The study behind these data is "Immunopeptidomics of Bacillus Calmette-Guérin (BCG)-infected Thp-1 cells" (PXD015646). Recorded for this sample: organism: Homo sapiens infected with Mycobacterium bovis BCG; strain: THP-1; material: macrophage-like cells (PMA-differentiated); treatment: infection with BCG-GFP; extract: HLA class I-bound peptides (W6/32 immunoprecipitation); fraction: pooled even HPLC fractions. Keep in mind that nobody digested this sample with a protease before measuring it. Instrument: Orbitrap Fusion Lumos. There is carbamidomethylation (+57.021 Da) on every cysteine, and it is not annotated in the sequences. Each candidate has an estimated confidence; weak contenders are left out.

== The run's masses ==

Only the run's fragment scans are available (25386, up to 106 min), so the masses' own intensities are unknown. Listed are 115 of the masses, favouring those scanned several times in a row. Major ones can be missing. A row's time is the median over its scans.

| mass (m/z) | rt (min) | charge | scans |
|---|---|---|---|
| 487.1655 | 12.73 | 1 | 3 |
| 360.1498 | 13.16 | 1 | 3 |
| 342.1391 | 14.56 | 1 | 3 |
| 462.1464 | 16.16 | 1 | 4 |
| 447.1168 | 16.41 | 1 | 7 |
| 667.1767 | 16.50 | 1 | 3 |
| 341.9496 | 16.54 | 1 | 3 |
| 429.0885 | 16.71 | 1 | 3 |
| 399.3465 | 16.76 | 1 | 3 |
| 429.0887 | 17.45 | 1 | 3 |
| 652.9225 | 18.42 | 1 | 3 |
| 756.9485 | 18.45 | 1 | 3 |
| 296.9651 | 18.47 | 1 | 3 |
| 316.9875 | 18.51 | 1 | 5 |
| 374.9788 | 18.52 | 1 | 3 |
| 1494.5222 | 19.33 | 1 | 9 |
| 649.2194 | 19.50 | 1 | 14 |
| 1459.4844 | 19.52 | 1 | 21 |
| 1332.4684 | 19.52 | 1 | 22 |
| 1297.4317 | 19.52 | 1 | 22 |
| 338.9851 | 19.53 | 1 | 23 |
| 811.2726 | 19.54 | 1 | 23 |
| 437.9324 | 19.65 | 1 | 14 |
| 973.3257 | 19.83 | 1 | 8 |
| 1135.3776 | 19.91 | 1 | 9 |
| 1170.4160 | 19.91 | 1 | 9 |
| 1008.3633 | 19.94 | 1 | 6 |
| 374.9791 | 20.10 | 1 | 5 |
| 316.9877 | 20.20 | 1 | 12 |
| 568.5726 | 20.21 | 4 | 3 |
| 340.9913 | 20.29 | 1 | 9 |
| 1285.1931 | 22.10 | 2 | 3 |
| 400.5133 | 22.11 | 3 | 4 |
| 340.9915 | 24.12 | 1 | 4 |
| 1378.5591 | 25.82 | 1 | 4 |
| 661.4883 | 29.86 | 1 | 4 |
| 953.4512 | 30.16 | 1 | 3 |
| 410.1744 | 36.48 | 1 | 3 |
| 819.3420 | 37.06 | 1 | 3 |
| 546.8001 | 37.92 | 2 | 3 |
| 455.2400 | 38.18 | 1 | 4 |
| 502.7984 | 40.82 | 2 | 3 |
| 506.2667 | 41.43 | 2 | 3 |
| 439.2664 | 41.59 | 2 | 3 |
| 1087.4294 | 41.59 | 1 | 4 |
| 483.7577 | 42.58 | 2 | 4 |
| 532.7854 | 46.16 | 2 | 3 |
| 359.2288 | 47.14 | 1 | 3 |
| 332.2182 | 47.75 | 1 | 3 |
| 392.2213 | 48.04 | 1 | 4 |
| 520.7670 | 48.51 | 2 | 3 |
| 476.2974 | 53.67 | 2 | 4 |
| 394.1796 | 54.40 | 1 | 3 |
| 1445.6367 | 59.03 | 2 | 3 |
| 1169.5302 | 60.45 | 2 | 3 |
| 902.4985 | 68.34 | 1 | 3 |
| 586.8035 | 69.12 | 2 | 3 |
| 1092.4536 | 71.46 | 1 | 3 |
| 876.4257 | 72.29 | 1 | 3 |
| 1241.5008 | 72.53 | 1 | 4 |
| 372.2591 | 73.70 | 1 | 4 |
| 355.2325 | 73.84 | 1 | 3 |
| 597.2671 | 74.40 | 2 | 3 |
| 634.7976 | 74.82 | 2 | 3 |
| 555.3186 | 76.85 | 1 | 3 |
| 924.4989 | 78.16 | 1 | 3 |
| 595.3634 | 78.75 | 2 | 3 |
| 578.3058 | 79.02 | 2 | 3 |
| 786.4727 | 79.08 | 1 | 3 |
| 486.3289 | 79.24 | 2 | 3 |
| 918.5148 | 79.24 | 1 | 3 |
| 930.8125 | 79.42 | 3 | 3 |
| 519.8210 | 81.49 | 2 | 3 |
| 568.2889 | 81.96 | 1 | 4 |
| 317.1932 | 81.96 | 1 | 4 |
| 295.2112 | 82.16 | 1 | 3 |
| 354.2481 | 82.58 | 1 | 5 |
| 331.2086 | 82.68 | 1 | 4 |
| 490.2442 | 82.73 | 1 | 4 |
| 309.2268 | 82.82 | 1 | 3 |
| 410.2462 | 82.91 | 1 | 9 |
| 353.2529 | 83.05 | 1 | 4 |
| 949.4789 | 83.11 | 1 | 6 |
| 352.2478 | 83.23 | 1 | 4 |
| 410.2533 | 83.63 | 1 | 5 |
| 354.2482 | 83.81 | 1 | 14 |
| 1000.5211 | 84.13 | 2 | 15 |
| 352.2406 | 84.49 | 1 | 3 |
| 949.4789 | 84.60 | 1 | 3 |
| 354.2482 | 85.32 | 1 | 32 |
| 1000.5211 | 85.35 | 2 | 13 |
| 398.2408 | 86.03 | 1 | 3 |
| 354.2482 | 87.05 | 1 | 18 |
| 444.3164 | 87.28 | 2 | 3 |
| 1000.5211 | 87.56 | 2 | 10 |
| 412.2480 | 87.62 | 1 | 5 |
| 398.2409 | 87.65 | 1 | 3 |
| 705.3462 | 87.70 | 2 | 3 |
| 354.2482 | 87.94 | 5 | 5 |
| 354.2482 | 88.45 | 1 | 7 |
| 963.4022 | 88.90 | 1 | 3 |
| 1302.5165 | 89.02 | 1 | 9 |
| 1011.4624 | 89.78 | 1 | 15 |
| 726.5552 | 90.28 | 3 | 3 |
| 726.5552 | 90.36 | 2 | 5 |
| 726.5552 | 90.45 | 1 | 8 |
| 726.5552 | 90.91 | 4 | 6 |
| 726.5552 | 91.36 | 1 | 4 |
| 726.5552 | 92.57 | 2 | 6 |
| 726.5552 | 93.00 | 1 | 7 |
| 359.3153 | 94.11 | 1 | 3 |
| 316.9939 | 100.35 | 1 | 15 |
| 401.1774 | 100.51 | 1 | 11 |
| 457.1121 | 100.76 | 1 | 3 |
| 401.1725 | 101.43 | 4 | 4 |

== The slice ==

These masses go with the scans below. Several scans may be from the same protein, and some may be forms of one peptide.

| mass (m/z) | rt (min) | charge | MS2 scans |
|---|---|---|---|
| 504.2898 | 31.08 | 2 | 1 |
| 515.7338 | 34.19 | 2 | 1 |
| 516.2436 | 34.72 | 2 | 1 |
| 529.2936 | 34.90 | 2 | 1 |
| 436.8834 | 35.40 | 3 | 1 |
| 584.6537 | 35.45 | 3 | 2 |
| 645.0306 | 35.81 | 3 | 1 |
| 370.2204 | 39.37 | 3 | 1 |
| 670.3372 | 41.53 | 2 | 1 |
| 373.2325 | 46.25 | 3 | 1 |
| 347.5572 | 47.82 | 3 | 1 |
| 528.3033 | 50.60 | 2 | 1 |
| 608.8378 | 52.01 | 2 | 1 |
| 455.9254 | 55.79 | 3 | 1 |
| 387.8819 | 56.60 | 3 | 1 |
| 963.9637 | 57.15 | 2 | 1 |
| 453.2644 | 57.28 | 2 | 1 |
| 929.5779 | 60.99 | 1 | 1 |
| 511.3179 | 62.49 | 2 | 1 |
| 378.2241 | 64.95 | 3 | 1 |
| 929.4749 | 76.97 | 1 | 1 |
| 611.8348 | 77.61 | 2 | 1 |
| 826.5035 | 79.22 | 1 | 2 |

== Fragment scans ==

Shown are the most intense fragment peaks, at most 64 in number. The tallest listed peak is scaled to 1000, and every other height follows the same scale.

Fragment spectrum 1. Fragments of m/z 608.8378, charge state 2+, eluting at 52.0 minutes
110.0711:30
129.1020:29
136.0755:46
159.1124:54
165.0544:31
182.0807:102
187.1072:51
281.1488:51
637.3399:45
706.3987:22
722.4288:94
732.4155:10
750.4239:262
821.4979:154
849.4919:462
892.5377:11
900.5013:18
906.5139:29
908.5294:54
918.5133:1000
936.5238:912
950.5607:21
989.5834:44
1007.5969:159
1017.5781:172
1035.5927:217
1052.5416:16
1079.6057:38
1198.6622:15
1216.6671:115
Peptide call: HERLTLVSVY, probability 0.99
Peak identities:
ion	m/z
y1 +Y	182.0807
y2 +V	281.1488
y8	950.5607
y9 +E	1079.6057
b5	637.3399
b6 +L	750.4239
b7 +V	849.4919
b8 +S	936.5238
b9 +V	1035.5927
b6-18	732.4155
b8-18	918.5133
b9-18	1017.5781
a6	722.4288
a7	821.4979
a8	908.5294
a9	1007.5969
precursor	1216.6671
int VS-28	159.1124
int VS	187.1072
Imm-H	110.0711
Imm-Y	136.0755

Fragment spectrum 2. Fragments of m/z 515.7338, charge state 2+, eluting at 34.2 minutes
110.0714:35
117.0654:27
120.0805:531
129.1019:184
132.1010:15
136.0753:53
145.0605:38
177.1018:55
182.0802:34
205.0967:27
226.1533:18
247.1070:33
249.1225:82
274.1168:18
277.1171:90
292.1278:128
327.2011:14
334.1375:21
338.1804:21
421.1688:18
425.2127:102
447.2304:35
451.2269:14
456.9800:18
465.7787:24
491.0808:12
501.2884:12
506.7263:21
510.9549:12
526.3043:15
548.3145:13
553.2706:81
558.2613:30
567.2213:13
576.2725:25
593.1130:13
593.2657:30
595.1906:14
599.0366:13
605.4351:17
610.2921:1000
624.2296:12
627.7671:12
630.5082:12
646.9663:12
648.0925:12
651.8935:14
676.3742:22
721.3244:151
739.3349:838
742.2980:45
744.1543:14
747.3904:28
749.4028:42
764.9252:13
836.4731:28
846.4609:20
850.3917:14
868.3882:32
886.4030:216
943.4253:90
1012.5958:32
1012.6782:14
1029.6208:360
Peptide call: SGFEGQSRY, probability 0.99
Peak identities:
ion	m/z
y1 +Y	182.0802
y2 +R	338.1804
y3 +S	425.2127
y4 +Q	553.2706
y5 +G	610.2921
y6 +E	739.3349
y7 +F	886.4030
y8 +G	943.4253
b2 +SG	145.0605
b3 +F	292.1278
b4 +E	421.1688
y5-17	593.2657
y6-18	721.3244
y7-18	868.3882
b3-18	274.1168
a2	117.0654
precursor-18^2	506.7263
int GF-28	177.1018
int GF	205.0967
int FE-28	249.1225
int FE	277.1171
int GFE	334.1375
Imm-F	120.0805
Imm-Y	136.0753

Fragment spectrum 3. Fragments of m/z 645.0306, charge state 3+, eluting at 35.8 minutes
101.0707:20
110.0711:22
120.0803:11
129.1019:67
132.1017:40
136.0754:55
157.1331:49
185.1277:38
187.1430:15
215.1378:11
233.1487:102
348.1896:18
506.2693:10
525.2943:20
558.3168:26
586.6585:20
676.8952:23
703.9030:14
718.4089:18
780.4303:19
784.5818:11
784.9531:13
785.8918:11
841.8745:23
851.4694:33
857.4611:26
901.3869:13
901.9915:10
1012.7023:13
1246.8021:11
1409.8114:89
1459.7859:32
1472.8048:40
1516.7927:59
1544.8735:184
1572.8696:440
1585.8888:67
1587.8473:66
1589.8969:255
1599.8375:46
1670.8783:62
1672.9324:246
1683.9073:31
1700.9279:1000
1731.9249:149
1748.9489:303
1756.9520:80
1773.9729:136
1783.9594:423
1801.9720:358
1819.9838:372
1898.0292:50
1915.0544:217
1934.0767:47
Peptide call: IAYLVGRKRSHAGYQTI, probability 0.99
Peak identities:
ion	m/z
y1 +I	132.1017
y2 +T	233.1487
y13	1472.8048
y14 +L	1585.8888
y15 +Y	1748.9489
y16 +A	1819.9838
b2 +IA	185.1277
b3 +Y	348.1896
b12^2	676.8952
b13 +G	1409.8114
b14 +Y	1572.8696
b15 +Q	1700.9279
b16 +T	1801.9720
y2-18	215.1378
y15-17	1731.9249
y16-17^2	901.9915
b15-17	1683.9073
b16-18	1783.9594
a2	157.1331
a14	1544.8735
a15	1672.9324
a16	1773.9729
Imm-Q	101.0707
Imm-H	110.0711
Imm-Y	136.0754

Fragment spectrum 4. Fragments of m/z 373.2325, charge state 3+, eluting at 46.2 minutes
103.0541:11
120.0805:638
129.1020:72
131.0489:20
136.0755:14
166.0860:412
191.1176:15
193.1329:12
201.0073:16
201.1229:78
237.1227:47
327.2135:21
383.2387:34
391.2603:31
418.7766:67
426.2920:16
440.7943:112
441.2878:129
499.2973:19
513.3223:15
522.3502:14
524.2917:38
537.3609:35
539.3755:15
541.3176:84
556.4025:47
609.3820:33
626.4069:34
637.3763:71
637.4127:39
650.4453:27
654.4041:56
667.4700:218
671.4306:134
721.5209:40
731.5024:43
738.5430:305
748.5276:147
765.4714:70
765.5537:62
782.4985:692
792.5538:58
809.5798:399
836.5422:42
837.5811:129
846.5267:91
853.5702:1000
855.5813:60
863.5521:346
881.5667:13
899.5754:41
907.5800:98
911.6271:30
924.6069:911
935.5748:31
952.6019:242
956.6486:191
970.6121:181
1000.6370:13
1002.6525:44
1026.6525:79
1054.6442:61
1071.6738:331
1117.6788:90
Peptide call: DLRRIKVAF, probability 0.99
Peak identities:
ion	m/z
y1 +F	166.0860
y2 +A	237.1227
y8	1002.6525
b4	541.3176
b5 +I	654.4041
b6 +K	782.4985
b7 +V	881.5667
b7^2	441.2878
b8 +A	952.6019
b4-17	524.2917
b5-17	637.3763
b6-17	765.4714
b6-17^2	383.2387
b7-18	863.5521
b8-17	935.5748
a2	201.1229
a4	513.3223
a5	626.4069
a7	853.5702
a8	924.6069
precursor	1117.6788
int LRR	426.2920
int LRRI	539.3755
Imm-F	120.0805

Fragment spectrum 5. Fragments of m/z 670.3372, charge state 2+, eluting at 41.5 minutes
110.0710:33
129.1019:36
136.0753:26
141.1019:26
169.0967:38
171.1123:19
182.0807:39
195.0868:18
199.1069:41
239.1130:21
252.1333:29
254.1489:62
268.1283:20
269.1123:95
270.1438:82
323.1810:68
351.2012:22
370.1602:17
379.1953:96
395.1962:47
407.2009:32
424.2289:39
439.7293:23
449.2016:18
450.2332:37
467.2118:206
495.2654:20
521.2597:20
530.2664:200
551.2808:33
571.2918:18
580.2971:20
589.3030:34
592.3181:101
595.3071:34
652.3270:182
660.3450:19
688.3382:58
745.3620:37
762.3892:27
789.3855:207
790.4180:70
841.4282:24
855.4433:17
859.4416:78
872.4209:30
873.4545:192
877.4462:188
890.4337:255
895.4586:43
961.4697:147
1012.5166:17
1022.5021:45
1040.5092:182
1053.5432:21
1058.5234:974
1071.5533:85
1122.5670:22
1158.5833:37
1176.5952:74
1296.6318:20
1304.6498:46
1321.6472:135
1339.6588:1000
Peptide call: (pyro)-QGIPATHGKPTSY, probability 0.99
Peak identities:
ion	m/z
y1 +Y	182.0807
y2 +S	269.1123
y3 +T	370.1602
y4 +P	467.2118
y5 +K	595.3071
y6 +G	652.3270
y7 +H	789.3855
y7^2	395.1962
y8 +T	890.4337
y9 +A	961.4697
y10 +P	1058.5234
b4	379.1953
b5 +A	450.2332
b6 +T	551.2808
b7 +H	688.3382
b8 +G	745.3620
b9 +K	873.4545
b11 +PT	1071.5533
b12 +S	1158.5833
y4-18	449.2016
y8-18	872.4209
y10-18	1040.5092
b9-18	855.4433
b11-18	1053.5432
a3	254.1489
a4	351.2012
a7	660.3450
precursor	1339.6588
int PA-28	141.1019
int PA	169.0967
int GI	171.1123
int HG	195.0868
int PT	199.1069
int TH	239.1130
int PAT-18	252.1333
int PAT	270.1438
int HGK	323.1810
int PATH	407.2009
int THGK	424.2289
int PATHGK	592.3181
Imm-H	110.0710
Imm-Y	136.0753

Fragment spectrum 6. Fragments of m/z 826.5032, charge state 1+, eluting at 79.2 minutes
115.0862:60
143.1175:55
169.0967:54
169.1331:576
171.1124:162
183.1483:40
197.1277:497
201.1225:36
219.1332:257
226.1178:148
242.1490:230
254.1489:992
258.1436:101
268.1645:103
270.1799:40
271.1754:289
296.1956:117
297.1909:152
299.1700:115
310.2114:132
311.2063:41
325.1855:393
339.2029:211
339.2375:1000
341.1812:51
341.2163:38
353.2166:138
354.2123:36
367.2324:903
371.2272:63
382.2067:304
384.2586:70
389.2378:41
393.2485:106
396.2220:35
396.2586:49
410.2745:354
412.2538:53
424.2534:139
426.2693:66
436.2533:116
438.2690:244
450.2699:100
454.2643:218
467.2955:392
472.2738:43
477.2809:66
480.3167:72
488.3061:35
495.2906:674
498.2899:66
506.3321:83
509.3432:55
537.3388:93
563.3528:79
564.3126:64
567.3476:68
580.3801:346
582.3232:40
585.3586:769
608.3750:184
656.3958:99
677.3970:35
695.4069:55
Peptide call: IGAPVGISL, probability 0.99
Peak identities:
ion	m/z
y2 +SL	219.1332
y4 +GI	389.2378
y5 +V	488.3061
y6 +P	585.3586
y7 +A	656.3958
b2 +IG	171.1124
b3 +A	242.1490
b4 +P	339.2029
b5 +V	438.2690
b6 +G	495.2906
b7 +I	608.3750
b8 +S	695.4069
y2-18	201.1225
y4-18	371.2272
y6-18	567.3476
b6-18	477.2809
b8-18	677.3970
a2	143.1175
a4	311.2063
a5	410.2745
a6	467.2955
a7	580.3801
int GAP	226.1178
int PVG	254.1489
int GIS	258.1436
int APV	268.1645
int VGI	270.1799
int GAPV	325.1855
int PVGI	367.2324
int PVGIS	454.2643

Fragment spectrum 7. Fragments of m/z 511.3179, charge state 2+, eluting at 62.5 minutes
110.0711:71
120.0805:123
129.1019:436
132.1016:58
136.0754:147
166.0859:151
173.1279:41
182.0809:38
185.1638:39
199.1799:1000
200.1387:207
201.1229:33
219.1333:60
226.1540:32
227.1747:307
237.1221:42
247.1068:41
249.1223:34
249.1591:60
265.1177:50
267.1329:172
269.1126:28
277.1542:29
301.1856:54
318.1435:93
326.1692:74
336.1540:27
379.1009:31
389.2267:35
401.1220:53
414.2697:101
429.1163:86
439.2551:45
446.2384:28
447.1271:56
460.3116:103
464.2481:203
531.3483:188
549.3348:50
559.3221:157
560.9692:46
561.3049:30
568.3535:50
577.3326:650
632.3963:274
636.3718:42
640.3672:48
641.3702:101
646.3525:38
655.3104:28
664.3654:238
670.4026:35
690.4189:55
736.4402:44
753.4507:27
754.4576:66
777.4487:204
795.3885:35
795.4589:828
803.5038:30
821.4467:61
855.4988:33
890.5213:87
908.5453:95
Peptide call: IIYTAKISL, probability 0.99
Peak identities:
ion	m/z
y1 +L	132.1016
y2 +S	219.1333
y4 +KI	460.3116
y5 +A	531.3483
y6 +T	632.3963
y7 +Y	795.4589
y8 +I	908.5453
b2 +II	227.1747
b6	690.4189
b7 +I	803.5038
y2-18	201.1229
y7-18	777.4487
y7-18^2	389.2267
a2	199.1799
int AK	200.1387
int YT-28	237.1221
int YT-18	247.1068
int IY-28	249.1591
int YT	265.1177
int IY	277.1542
int TAK	301.1856
int YTA-18	318.1435
int YTA	336.1540
int TAKI	414.2697
int YTAK	464.2481
Imm-Y	136.0754

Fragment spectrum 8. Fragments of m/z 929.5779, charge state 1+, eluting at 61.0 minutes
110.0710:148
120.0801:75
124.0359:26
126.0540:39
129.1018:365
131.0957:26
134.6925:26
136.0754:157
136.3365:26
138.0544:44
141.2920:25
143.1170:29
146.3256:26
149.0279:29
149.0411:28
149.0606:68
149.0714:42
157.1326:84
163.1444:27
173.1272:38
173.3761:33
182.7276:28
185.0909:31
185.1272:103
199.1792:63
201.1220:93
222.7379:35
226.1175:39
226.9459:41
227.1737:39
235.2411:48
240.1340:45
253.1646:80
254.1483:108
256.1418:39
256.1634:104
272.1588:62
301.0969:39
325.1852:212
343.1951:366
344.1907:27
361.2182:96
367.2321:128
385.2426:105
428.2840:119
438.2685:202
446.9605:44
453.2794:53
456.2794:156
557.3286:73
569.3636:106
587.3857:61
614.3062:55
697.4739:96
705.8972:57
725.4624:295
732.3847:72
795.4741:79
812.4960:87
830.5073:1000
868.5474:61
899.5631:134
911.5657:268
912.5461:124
Peptide call: ALASLIRSV, probability 0.98
Peak identities:
ion	m/z
y3 +RSV	361.2182
y5 +LI	587.3857
b2 +AL	185.1272
b3 +A	256.1634
b4 +S	343.1951
b5 +L	456.2794
b6 +I	569.3636
b7 +R	725.4624
b8 +S	812.4960
b4-18	325.1852
b5-18	438.2685
b8-17	795.4741
a2	157.1326
a5	428.2840
precursor-18	911.5657
precursor-17	912.5461
int LAS-18	254.1483
int LAS	272.1588
int LASL	385.2426

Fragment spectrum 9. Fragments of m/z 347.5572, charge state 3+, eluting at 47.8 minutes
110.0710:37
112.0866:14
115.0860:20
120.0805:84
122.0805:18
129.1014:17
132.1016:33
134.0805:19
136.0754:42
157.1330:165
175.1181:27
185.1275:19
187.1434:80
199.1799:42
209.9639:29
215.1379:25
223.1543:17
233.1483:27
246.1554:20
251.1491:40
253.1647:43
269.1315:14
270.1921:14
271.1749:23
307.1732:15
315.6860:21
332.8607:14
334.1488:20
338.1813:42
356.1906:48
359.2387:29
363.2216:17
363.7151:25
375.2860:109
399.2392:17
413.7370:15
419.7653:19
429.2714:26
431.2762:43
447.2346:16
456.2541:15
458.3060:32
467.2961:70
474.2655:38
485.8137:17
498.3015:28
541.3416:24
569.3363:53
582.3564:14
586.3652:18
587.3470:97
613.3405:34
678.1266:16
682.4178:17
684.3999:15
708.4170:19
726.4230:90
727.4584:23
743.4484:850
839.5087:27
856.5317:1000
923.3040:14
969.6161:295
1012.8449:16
Peptide call: ALLREVARL, probability 0.98
Peak identities:
ion	m/z
y1 +L	132.1016
y3 +AR	359.2387
y4 +V	458.3060
y5 +E	587.3470
y6 +R	743.4484
y7 +L	856.5317
y8 +L	969.6161
b2 +AL	185.1275
b6	682.4178
y2-18	270.1921
y2-17	271.1749
y5-18	569.3363
y6-17	726.4230
y6-18^2	363.2216
y6-17^2	363.7151
y7-17	839.5087
y7-18^2	419.7653
a2	157.1330
int REVA	456.2541
int LREV	498.3015
Imm-R-17	112.0866

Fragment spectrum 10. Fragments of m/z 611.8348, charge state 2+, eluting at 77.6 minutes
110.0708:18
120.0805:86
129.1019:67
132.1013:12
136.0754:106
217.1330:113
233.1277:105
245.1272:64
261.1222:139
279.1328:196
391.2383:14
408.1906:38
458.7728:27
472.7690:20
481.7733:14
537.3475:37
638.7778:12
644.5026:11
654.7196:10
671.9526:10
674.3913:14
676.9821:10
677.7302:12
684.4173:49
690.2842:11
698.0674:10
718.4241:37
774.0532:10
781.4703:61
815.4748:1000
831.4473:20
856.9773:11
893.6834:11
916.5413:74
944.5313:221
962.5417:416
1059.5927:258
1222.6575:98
Peptide call: YPFPGRLLPY, probability 0.99
Peak identities:
ion	m/z
y2 +PY	279.1328
y6	718.4241
y7 +P	815.4748
y8 +F	962.5417
y8^2	481.7733
y9 +P	1059.5927
b2 +YP	261.1222
b3 +F	408.1906
b7	831.4473
b8 +L	944.5313
b8^2	472.7690
a2	233.1277
a8	916.5413
precursor	1222.6575
int PF-28	217.1330
int PF	245.1272
int PGRLL	537.3475
Imm-F	120.0805
Imm-Y	136.0754

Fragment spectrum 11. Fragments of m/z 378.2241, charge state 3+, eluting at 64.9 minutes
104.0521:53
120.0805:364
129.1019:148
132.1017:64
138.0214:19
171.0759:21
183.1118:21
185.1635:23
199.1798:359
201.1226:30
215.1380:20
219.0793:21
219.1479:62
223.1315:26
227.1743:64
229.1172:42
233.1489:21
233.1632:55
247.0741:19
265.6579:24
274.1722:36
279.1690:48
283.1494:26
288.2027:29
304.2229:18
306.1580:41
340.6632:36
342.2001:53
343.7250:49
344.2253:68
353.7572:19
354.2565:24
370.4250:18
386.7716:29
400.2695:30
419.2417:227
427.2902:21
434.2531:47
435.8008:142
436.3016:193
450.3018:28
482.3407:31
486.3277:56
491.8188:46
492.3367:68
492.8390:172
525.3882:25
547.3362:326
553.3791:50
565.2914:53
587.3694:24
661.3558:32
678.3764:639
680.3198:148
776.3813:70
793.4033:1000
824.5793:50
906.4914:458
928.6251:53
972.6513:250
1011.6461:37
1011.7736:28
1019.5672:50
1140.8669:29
Peptide call: LLDLIMKRM, probability 0.99
Peak identities:
ion	m/z
y2 +RM	306.1580
y3 +K	434.2531
y4 +M	565.2914
y4^2	283.1494
y5 +I	678.3764
y7 +DL	906.4914
y8 +L	1019.5672
b2 +LL	227.1743
b3 +D	342.2001
y5-17	661.3558
a2	199.1798
Imm-M	104.0521

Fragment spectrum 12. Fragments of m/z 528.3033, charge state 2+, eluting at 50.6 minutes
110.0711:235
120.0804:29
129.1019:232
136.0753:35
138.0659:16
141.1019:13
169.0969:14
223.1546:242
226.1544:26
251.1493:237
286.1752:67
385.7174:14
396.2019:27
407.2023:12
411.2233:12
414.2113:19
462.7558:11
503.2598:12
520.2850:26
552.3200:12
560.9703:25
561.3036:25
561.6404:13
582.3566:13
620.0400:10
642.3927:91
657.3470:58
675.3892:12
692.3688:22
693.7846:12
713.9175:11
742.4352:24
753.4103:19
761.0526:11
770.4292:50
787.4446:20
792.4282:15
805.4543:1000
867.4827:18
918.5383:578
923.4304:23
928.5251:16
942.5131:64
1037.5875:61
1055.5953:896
Peptide call: HLYSRIPGL, probability 0.99
Peak identities:
ion	m/z
y3 +PGL	286.1752
y6 +SRI	642.3927
y7 +Y	805.4543
y8 +L	918.5383
b2 +HL	251.1493
b3 +Y	414.2113
b5 +SR	657.3470
b6 +I	770.4292
b6^2	385.7174
b7 +P	867.4827
b8^2 +G	462.7558
y7-18	787.4446
b3-18	396.2019
b6-17	753.4103
a2	223.1546
a6	742.4352
precursor	1055.5953
int YSR	407.2023
int LYSR	520.2850
Imm-H	110.0711
Imm-Y	136.0753

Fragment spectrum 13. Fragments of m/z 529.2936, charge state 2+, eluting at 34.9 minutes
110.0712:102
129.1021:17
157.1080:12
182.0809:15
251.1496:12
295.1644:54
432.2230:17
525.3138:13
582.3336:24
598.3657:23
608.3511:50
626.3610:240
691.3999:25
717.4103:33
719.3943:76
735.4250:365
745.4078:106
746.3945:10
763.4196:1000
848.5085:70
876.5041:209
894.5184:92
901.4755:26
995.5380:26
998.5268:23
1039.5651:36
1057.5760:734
Peptide call: RPITGTHLY, probability 0.99
Peak identities:
ion	m/z
y1 +Y	182.0809
y2 +L	295.1644
y3 +H	432.2230
y8	901.4755
b5	525.3138
b6 +T	626.3610
b7 +H	763.4196
b8 +L	876.5041
b6-18	608.3511
b7-18	745.4078
b7-17	746.3945
a6	598.3657
a7	735.4250
a8	848.5085
precursor	1057.5760
int HL	251.1496
Imm-H	110.0712

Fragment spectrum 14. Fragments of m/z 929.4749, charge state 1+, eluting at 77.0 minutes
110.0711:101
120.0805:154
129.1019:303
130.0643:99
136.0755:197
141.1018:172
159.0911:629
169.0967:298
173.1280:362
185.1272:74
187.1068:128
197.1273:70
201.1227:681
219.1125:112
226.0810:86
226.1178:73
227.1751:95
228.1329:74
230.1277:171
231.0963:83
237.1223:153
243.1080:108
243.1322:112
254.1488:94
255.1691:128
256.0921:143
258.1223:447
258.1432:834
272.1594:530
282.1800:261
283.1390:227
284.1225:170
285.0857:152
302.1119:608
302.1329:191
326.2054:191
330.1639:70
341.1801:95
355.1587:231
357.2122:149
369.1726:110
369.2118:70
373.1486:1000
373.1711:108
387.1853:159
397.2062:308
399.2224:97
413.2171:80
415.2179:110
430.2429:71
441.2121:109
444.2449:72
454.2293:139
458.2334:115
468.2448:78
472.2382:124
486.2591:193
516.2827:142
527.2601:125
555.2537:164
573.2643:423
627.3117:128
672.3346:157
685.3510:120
Peptide call: SLAWDVPAA, probability 0.99
Peak identities:
ion	m/z
y3 +PAA	258.1432
y4 +V	357.2122
y5 +D	472.2382
b2 +SL	201.1227
b3 +A	272.1594
b4 +W	458.2334
b5 +D	573.2643
b6 +V	672.3346
y5-18	454.2293
b5-18	555.2537
a2	173.1280
a4	430.2429
int AWD	373.1486
Imm-W	159.0911

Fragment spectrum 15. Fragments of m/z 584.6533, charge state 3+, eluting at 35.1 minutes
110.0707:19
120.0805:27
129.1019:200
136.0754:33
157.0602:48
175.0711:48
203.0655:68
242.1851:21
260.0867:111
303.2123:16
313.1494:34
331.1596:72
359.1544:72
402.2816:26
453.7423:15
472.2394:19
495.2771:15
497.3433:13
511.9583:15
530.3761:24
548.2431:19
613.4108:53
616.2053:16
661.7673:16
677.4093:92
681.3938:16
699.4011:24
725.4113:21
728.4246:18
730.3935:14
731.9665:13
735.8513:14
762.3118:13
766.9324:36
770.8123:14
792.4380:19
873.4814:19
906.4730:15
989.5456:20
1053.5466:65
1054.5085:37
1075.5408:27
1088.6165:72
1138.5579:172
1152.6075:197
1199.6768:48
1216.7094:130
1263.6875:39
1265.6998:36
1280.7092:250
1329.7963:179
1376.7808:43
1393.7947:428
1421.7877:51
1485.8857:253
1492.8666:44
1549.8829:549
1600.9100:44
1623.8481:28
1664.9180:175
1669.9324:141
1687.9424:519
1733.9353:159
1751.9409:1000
Peptide call: no peptide assigned

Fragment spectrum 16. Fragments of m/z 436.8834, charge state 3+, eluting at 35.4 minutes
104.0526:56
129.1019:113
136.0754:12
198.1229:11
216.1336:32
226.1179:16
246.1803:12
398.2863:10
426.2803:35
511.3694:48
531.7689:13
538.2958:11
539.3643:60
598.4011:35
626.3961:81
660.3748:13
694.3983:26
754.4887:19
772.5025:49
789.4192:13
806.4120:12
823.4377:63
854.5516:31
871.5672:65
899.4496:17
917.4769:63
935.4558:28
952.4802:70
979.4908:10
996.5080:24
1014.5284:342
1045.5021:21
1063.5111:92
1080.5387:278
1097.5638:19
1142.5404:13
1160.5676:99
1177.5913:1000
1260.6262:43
Peptide call: MPQEERLSRY, probability 0.99
Peak identities:
ion	m/z
y4	538.2958
y5 +R	694.3983
y6 +E	823.4377
y7 +E	952.4802
y8 +Q	1080.5387
y9 +P	1177.5913
y6-17	806.4120
y7-17	935.4558
y8-17	1063.5111
y8-18^2	531.7689
y9-17	1160.5676
int PQ-28	198.1229
int PQ	226.1179
Imm-M	104.0526
Imm-Y	136.0754

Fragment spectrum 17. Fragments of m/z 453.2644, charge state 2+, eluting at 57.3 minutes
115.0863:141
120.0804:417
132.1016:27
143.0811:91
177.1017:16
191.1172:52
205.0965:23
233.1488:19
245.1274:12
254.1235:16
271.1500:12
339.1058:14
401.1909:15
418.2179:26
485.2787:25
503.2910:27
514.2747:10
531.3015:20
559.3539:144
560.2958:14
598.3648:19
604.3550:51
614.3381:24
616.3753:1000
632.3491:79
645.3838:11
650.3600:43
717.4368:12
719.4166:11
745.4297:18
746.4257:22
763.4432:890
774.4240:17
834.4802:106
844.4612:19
Peptide call: AAFGLARSL, probability 0.85; AAFIQRLS, probability 0.15
Another sequence also explains some of the peaks.
Peak identities (top candidate):
ion	m/z
y1 +L	132.1016
y5	559.3539
y6 +G	616.3753
y7 +F	763.4432
y8 +A	834.4802
b2 +AA	143.0811
b8	774.4240
y6-18	598.3648
y7-18	745.4297
a2	115.0863
a8	746.4257
int FG-28	177.1017
int FG	205.0965
Imm-F	120.0804

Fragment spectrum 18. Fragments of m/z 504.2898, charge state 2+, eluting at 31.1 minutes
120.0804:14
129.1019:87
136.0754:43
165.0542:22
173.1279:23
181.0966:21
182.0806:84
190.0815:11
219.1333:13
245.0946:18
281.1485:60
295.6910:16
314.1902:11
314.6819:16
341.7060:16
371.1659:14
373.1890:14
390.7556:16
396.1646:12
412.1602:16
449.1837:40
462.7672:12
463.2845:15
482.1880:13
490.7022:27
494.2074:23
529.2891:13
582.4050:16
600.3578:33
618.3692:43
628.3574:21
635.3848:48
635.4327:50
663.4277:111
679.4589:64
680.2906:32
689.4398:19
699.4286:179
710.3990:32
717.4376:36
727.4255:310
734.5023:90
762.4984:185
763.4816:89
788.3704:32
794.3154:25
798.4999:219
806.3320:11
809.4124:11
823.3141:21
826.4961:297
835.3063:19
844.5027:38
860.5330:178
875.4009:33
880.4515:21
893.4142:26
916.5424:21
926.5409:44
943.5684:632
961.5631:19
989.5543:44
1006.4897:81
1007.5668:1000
Peptide call: M(ox)PKRVVVY, probability 0.99
Peak identities:
ion	m/z
y1 +Y	182.0806
y2 +V	281.1485
y5 +RVV	635.3848
y6 +K	763.4816
y7 +P	860.5330
b2 +M(ox)P	245.0946
b3 +K	373.1890
b4 +R	529.2891
b5 +V	628.3574
b5^2	314.6819
b6 +V	727.4255
b7 +V	826.4961
b2-64	181.0966
b6-64	663.4277
b6-17	710.3990
b7-64	762.4984
a6	699.4286
a7	798.4999
precursor	1007.5668
int PKRVVV	679.4589
Imm-Y	136.0754

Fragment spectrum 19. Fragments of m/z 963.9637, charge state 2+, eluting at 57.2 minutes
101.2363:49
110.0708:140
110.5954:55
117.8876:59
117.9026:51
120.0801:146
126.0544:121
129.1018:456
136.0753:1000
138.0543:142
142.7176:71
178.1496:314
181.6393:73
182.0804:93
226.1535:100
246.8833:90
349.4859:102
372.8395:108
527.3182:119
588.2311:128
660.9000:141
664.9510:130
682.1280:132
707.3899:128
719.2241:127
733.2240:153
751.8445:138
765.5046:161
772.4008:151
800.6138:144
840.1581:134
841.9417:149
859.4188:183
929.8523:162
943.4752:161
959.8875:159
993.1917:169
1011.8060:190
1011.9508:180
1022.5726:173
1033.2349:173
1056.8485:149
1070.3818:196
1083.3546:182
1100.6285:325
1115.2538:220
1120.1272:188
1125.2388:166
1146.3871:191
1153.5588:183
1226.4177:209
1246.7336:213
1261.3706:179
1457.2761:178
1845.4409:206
Peptide call: unidentified

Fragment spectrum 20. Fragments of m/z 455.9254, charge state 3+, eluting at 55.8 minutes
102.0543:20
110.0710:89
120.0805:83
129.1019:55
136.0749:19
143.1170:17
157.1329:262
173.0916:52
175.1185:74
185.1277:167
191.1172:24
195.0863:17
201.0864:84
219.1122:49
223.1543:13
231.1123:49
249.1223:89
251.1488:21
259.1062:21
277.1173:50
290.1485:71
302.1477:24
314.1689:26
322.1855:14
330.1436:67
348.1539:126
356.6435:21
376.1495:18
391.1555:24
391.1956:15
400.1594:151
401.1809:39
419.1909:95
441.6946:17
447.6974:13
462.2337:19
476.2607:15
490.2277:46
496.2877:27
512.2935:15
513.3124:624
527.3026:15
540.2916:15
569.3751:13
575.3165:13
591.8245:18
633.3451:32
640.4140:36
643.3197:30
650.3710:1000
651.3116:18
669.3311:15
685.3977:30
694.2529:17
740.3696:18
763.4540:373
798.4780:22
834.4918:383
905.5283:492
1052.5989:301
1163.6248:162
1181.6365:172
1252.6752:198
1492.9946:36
Peptide call: LAEFAALHGPALR, probability 0.99
Peak identities:
ion	m/z
y1 +R	175.1185
y5	513.3124
y6 +H	650.3710
y7 +L	763.4540
y8 +A	834.4918
y9 +A	905.5283
y10 +F	1052.5989
y11 +E	1181.6365
y12 +A	1252.6752
b2 +LA	185.1277
b3 +E	314.1689
y5-17	496.2877
y6-17	633.3451
y11-18	1163.6248
a2	157.1329
int AE-28	173.0916
int FA-28	191.1172
int HG	195.0863
int AE	201.0864
int FA	219.1122
int LH-28	223.1543
int EF-28	249.1223
int LH	251.1488
int EF-18	259.1062
int EF	277.1173
int FAA	290.1485
int ALH	322.1855
int AEF-18	330.1436
int AEF	348.1539
int AEFA	419.1909
Imm-E	102.0543
Imm-H	110.0710
Imm-F	120.0805

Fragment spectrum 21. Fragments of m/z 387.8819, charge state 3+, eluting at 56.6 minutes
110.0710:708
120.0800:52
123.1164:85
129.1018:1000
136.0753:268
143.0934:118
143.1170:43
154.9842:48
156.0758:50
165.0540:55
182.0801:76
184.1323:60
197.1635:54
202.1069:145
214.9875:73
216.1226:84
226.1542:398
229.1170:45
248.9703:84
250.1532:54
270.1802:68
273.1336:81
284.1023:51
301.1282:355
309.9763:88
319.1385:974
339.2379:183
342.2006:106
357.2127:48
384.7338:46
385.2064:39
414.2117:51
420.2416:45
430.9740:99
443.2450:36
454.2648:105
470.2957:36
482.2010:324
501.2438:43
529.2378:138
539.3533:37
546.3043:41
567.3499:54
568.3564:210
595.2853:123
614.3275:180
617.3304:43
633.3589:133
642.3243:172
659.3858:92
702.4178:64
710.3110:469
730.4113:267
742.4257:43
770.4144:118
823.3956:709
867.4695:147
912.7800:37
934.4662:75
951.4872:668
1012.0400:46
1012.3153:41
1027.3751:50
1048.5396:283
Peptide call: IPKIDIYHY, probability 0.99
Peak identities:
ion	m/z
y1 +Y	182.0801
y2 +H	319.1385
y3 +Y	482.2010
y4 +I	595.2853
y5 +D	710.3110
y6 +I	823.3956
y7 +K	951.4872
y8 +P	1048.5396
b3 +IPK	339.2379
b5 +ID	567.3499
y2-18	301.1282
y7-17	934.4662
a5	539.3533
int PK	226.1542
int ID	229.1170
int IDI	342.2006
int KID	357.2127
int IYH	414.2117
int PKID	454.2648
int KIDI	470.2957
int DIYH	529.2378
int PKIDIY	730.4113
Imm-H	110.0710
Imm-Y	136.0753

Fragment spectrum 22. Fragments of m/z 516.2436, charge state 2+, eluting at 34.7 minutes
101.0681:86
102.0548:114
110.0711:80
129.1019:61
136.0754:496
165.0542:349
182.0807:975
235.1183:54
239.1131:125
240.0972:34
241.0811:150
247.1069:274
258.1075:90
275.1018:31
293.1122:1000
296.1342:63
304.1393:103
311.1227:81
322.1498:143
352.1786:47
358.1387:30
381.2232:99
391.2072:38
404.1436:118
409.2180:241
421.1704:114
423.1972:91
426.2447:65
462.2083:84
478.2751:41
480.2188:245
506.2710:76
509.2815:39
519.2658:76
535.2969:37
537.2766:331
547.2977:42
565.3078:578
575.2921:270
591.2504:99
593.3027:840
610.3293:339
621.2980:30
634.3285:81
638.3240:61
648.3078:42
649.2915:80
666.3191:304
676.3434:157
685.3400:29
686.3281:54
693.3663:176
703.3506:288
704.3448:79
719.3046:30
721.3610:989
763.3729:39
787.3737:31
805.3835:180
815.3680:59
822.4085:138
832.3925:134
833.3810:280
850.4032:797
Peptide call: SPHTGIQEY, probability 0.99
Peak identities:
ion	m/z
y1 +Y	182.0807
y2 +E	311.1227
b3 +SPH	322.1498
b4 +T	423.1972
b5 +G	480.2188
b6 +I	593.3027
b7 +Q	721.3610
b8 +E	850.4032
y2-18	293.1122
y3-18	421.1704
b3-18	304.1393
b5-18	462.2083
b6-18	575.2921
b7-18	703.3506
b7-18^2	352.1786
b8-18	832.3925
b8-17	833.3810
a6	565.3078
a7	693.3663
a8	822.4085
int PH	235.1183
int HT	239.1131
int QE-18	240.0972
int QE	258.1075
int HTG	296.1342
int HTGI	409.2180
int PHTGI	506.2710
int PHTGIQ	634.3285
Imm-E	102.0548
Imm-H	110.0711
Imm-Y	136.0754

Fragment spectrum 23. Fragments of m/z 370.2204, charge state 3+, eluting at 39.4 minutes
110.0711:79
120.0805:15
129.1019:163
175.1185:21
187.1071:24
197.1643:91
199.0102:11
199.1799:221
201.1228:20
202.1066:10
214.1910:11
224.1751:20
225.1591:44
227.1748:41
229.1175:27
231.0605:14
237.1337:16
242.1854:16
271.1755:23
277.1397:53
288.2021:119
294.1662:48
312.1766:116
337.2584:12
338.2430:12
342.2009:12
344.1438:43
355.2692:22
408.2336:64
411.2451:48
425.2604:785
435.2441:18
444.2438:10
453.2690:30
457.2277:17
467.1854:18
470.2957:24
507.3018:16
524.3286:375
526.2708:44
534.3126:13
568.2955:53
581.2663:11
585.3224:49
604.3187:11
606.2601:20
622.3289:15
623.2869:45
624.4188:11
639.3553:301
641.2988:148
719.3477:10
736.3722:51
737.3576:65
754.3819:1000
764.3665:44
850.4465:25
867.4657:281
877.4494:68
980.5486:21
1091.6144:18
Peptide call: KLIDDVHRL, probability 0.99
Peak identities:
ion	m/z
y2 +RL	288.2021
y3 +H	425.2604
y4 +V	524.3286
y5 +D	639.3553
y6 +D	754.3819
y7 +I	867.4657
y8 +L	980.5486
b2 +KL	242.1854
b3 +I	355.2692
b4 +D	470.2957
b5 +D	585.3224
y2-17	271.1755
y3-17	408.2336
y4-17	507.3018
y5-17	622.3289
y6-18	736.3722
y6-17	737.3576
y7-17	850.4465
b2-18	224.1751
b2-17	225.1591
b3-18	337.2584
b3-17	338.2430
b4-17	453.2690
b5-17	568.2955
a2	214.1910
int LI-28	199.1799
int ID-28	201.1228
int LI	227.1748
int ID	229.1175
int DD	231.0605
int VH	237.1337
int HR	294.1662
int LID	342.2009
int IDD	344.1438
int LIDD	457.2277
int DDVH	467.1854
Imm-H	110.0711

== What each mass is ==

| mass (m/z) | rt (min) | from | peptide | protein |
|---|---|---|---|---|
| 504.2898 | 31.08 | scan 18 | M(ox)PKRVVVY | HECTD3 |
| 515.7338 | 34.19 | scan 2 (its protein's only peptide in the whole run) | SGFEGQSRY | KMT5B (rests on one peptide) |
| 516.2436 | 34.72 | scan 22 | SPHTGIQEY | CPQ |
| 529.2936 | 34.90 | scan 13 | RPITGTHLY | STARD7 |
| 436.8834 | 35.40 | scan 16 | MPQEERLSRY | DDX39B |
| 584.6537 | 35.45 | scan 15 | unknown | - |
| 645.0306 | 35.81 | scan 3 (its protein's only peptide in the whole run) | IAYLVGRKRSHAGYQTI | LAMP1 (rests on one peptide) |
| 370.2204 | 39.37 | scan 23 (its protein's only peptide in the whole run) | KLIDDVHRL | SRPRA (rests on one peptide) |
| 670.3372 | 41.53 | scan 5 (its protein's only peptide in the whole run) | (pyro)-QGIPATHGKPTSY | HIPK3 (rests on one peptide) |
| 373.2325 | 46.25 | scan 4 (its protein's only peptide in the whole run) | DLRRIKVAF | ACOT4 (rests on one peptide) |
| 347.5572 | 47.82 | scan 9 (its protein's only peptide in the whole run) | ALLREVARL | PSMD5 (rests on one peptide) |
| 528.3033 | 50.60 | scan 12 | HLYSRIPGL | FASN |
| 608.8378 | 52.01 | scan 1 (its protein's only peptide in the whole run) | HERLTLVSVY | TMEM97 (rests on one peptide) |
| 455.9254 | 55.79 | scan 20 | LAEFAALHGPALR | TTLL12 |
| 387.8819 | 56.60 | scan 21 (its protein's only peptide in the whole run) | IPKIDIYHY | AGO2 (rests on one peptide) |
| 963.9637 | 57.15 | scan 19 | unknown | - |
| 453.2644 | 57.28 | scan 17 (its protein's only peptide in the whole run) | AAFGLARSL | Serine/threonine-protein kinase PknG (A0A329MFJ9) (rests on one peptide) |
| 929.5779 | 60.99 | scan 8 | ALASLIRSV | CPQ |
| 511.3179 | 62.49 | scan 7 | IIYTAKISL | DNAJB4 |
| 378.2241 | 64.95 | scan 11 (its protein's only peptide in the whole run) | LLDLIMKRM | RAB27A (or a close relative) (rests on one peptide) |
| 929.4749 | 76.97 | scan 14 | SLAWDVPAA | FASN |
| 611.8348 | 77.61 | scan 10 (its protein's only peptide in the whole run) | YPFPGRLLPY | TRIM68 (rests on one peptide) |
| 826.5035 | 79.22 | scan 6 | IGAPVGISL | RNF19B |

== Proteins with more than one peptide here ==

- Scans 8 and 22: 2 peptides of Carboxypeptidase Q (CPQ, Q9Y646, Homo sapiens). These scans cover residues 199-207 and 214-222 of its 472 residues.
- Scans 12 and 14: 2 peptides of Fatty acid synthase (FASN, P49327, Homo sapiens). These scans cover residues 839-847 and 1251-1259 of its 2511 residues.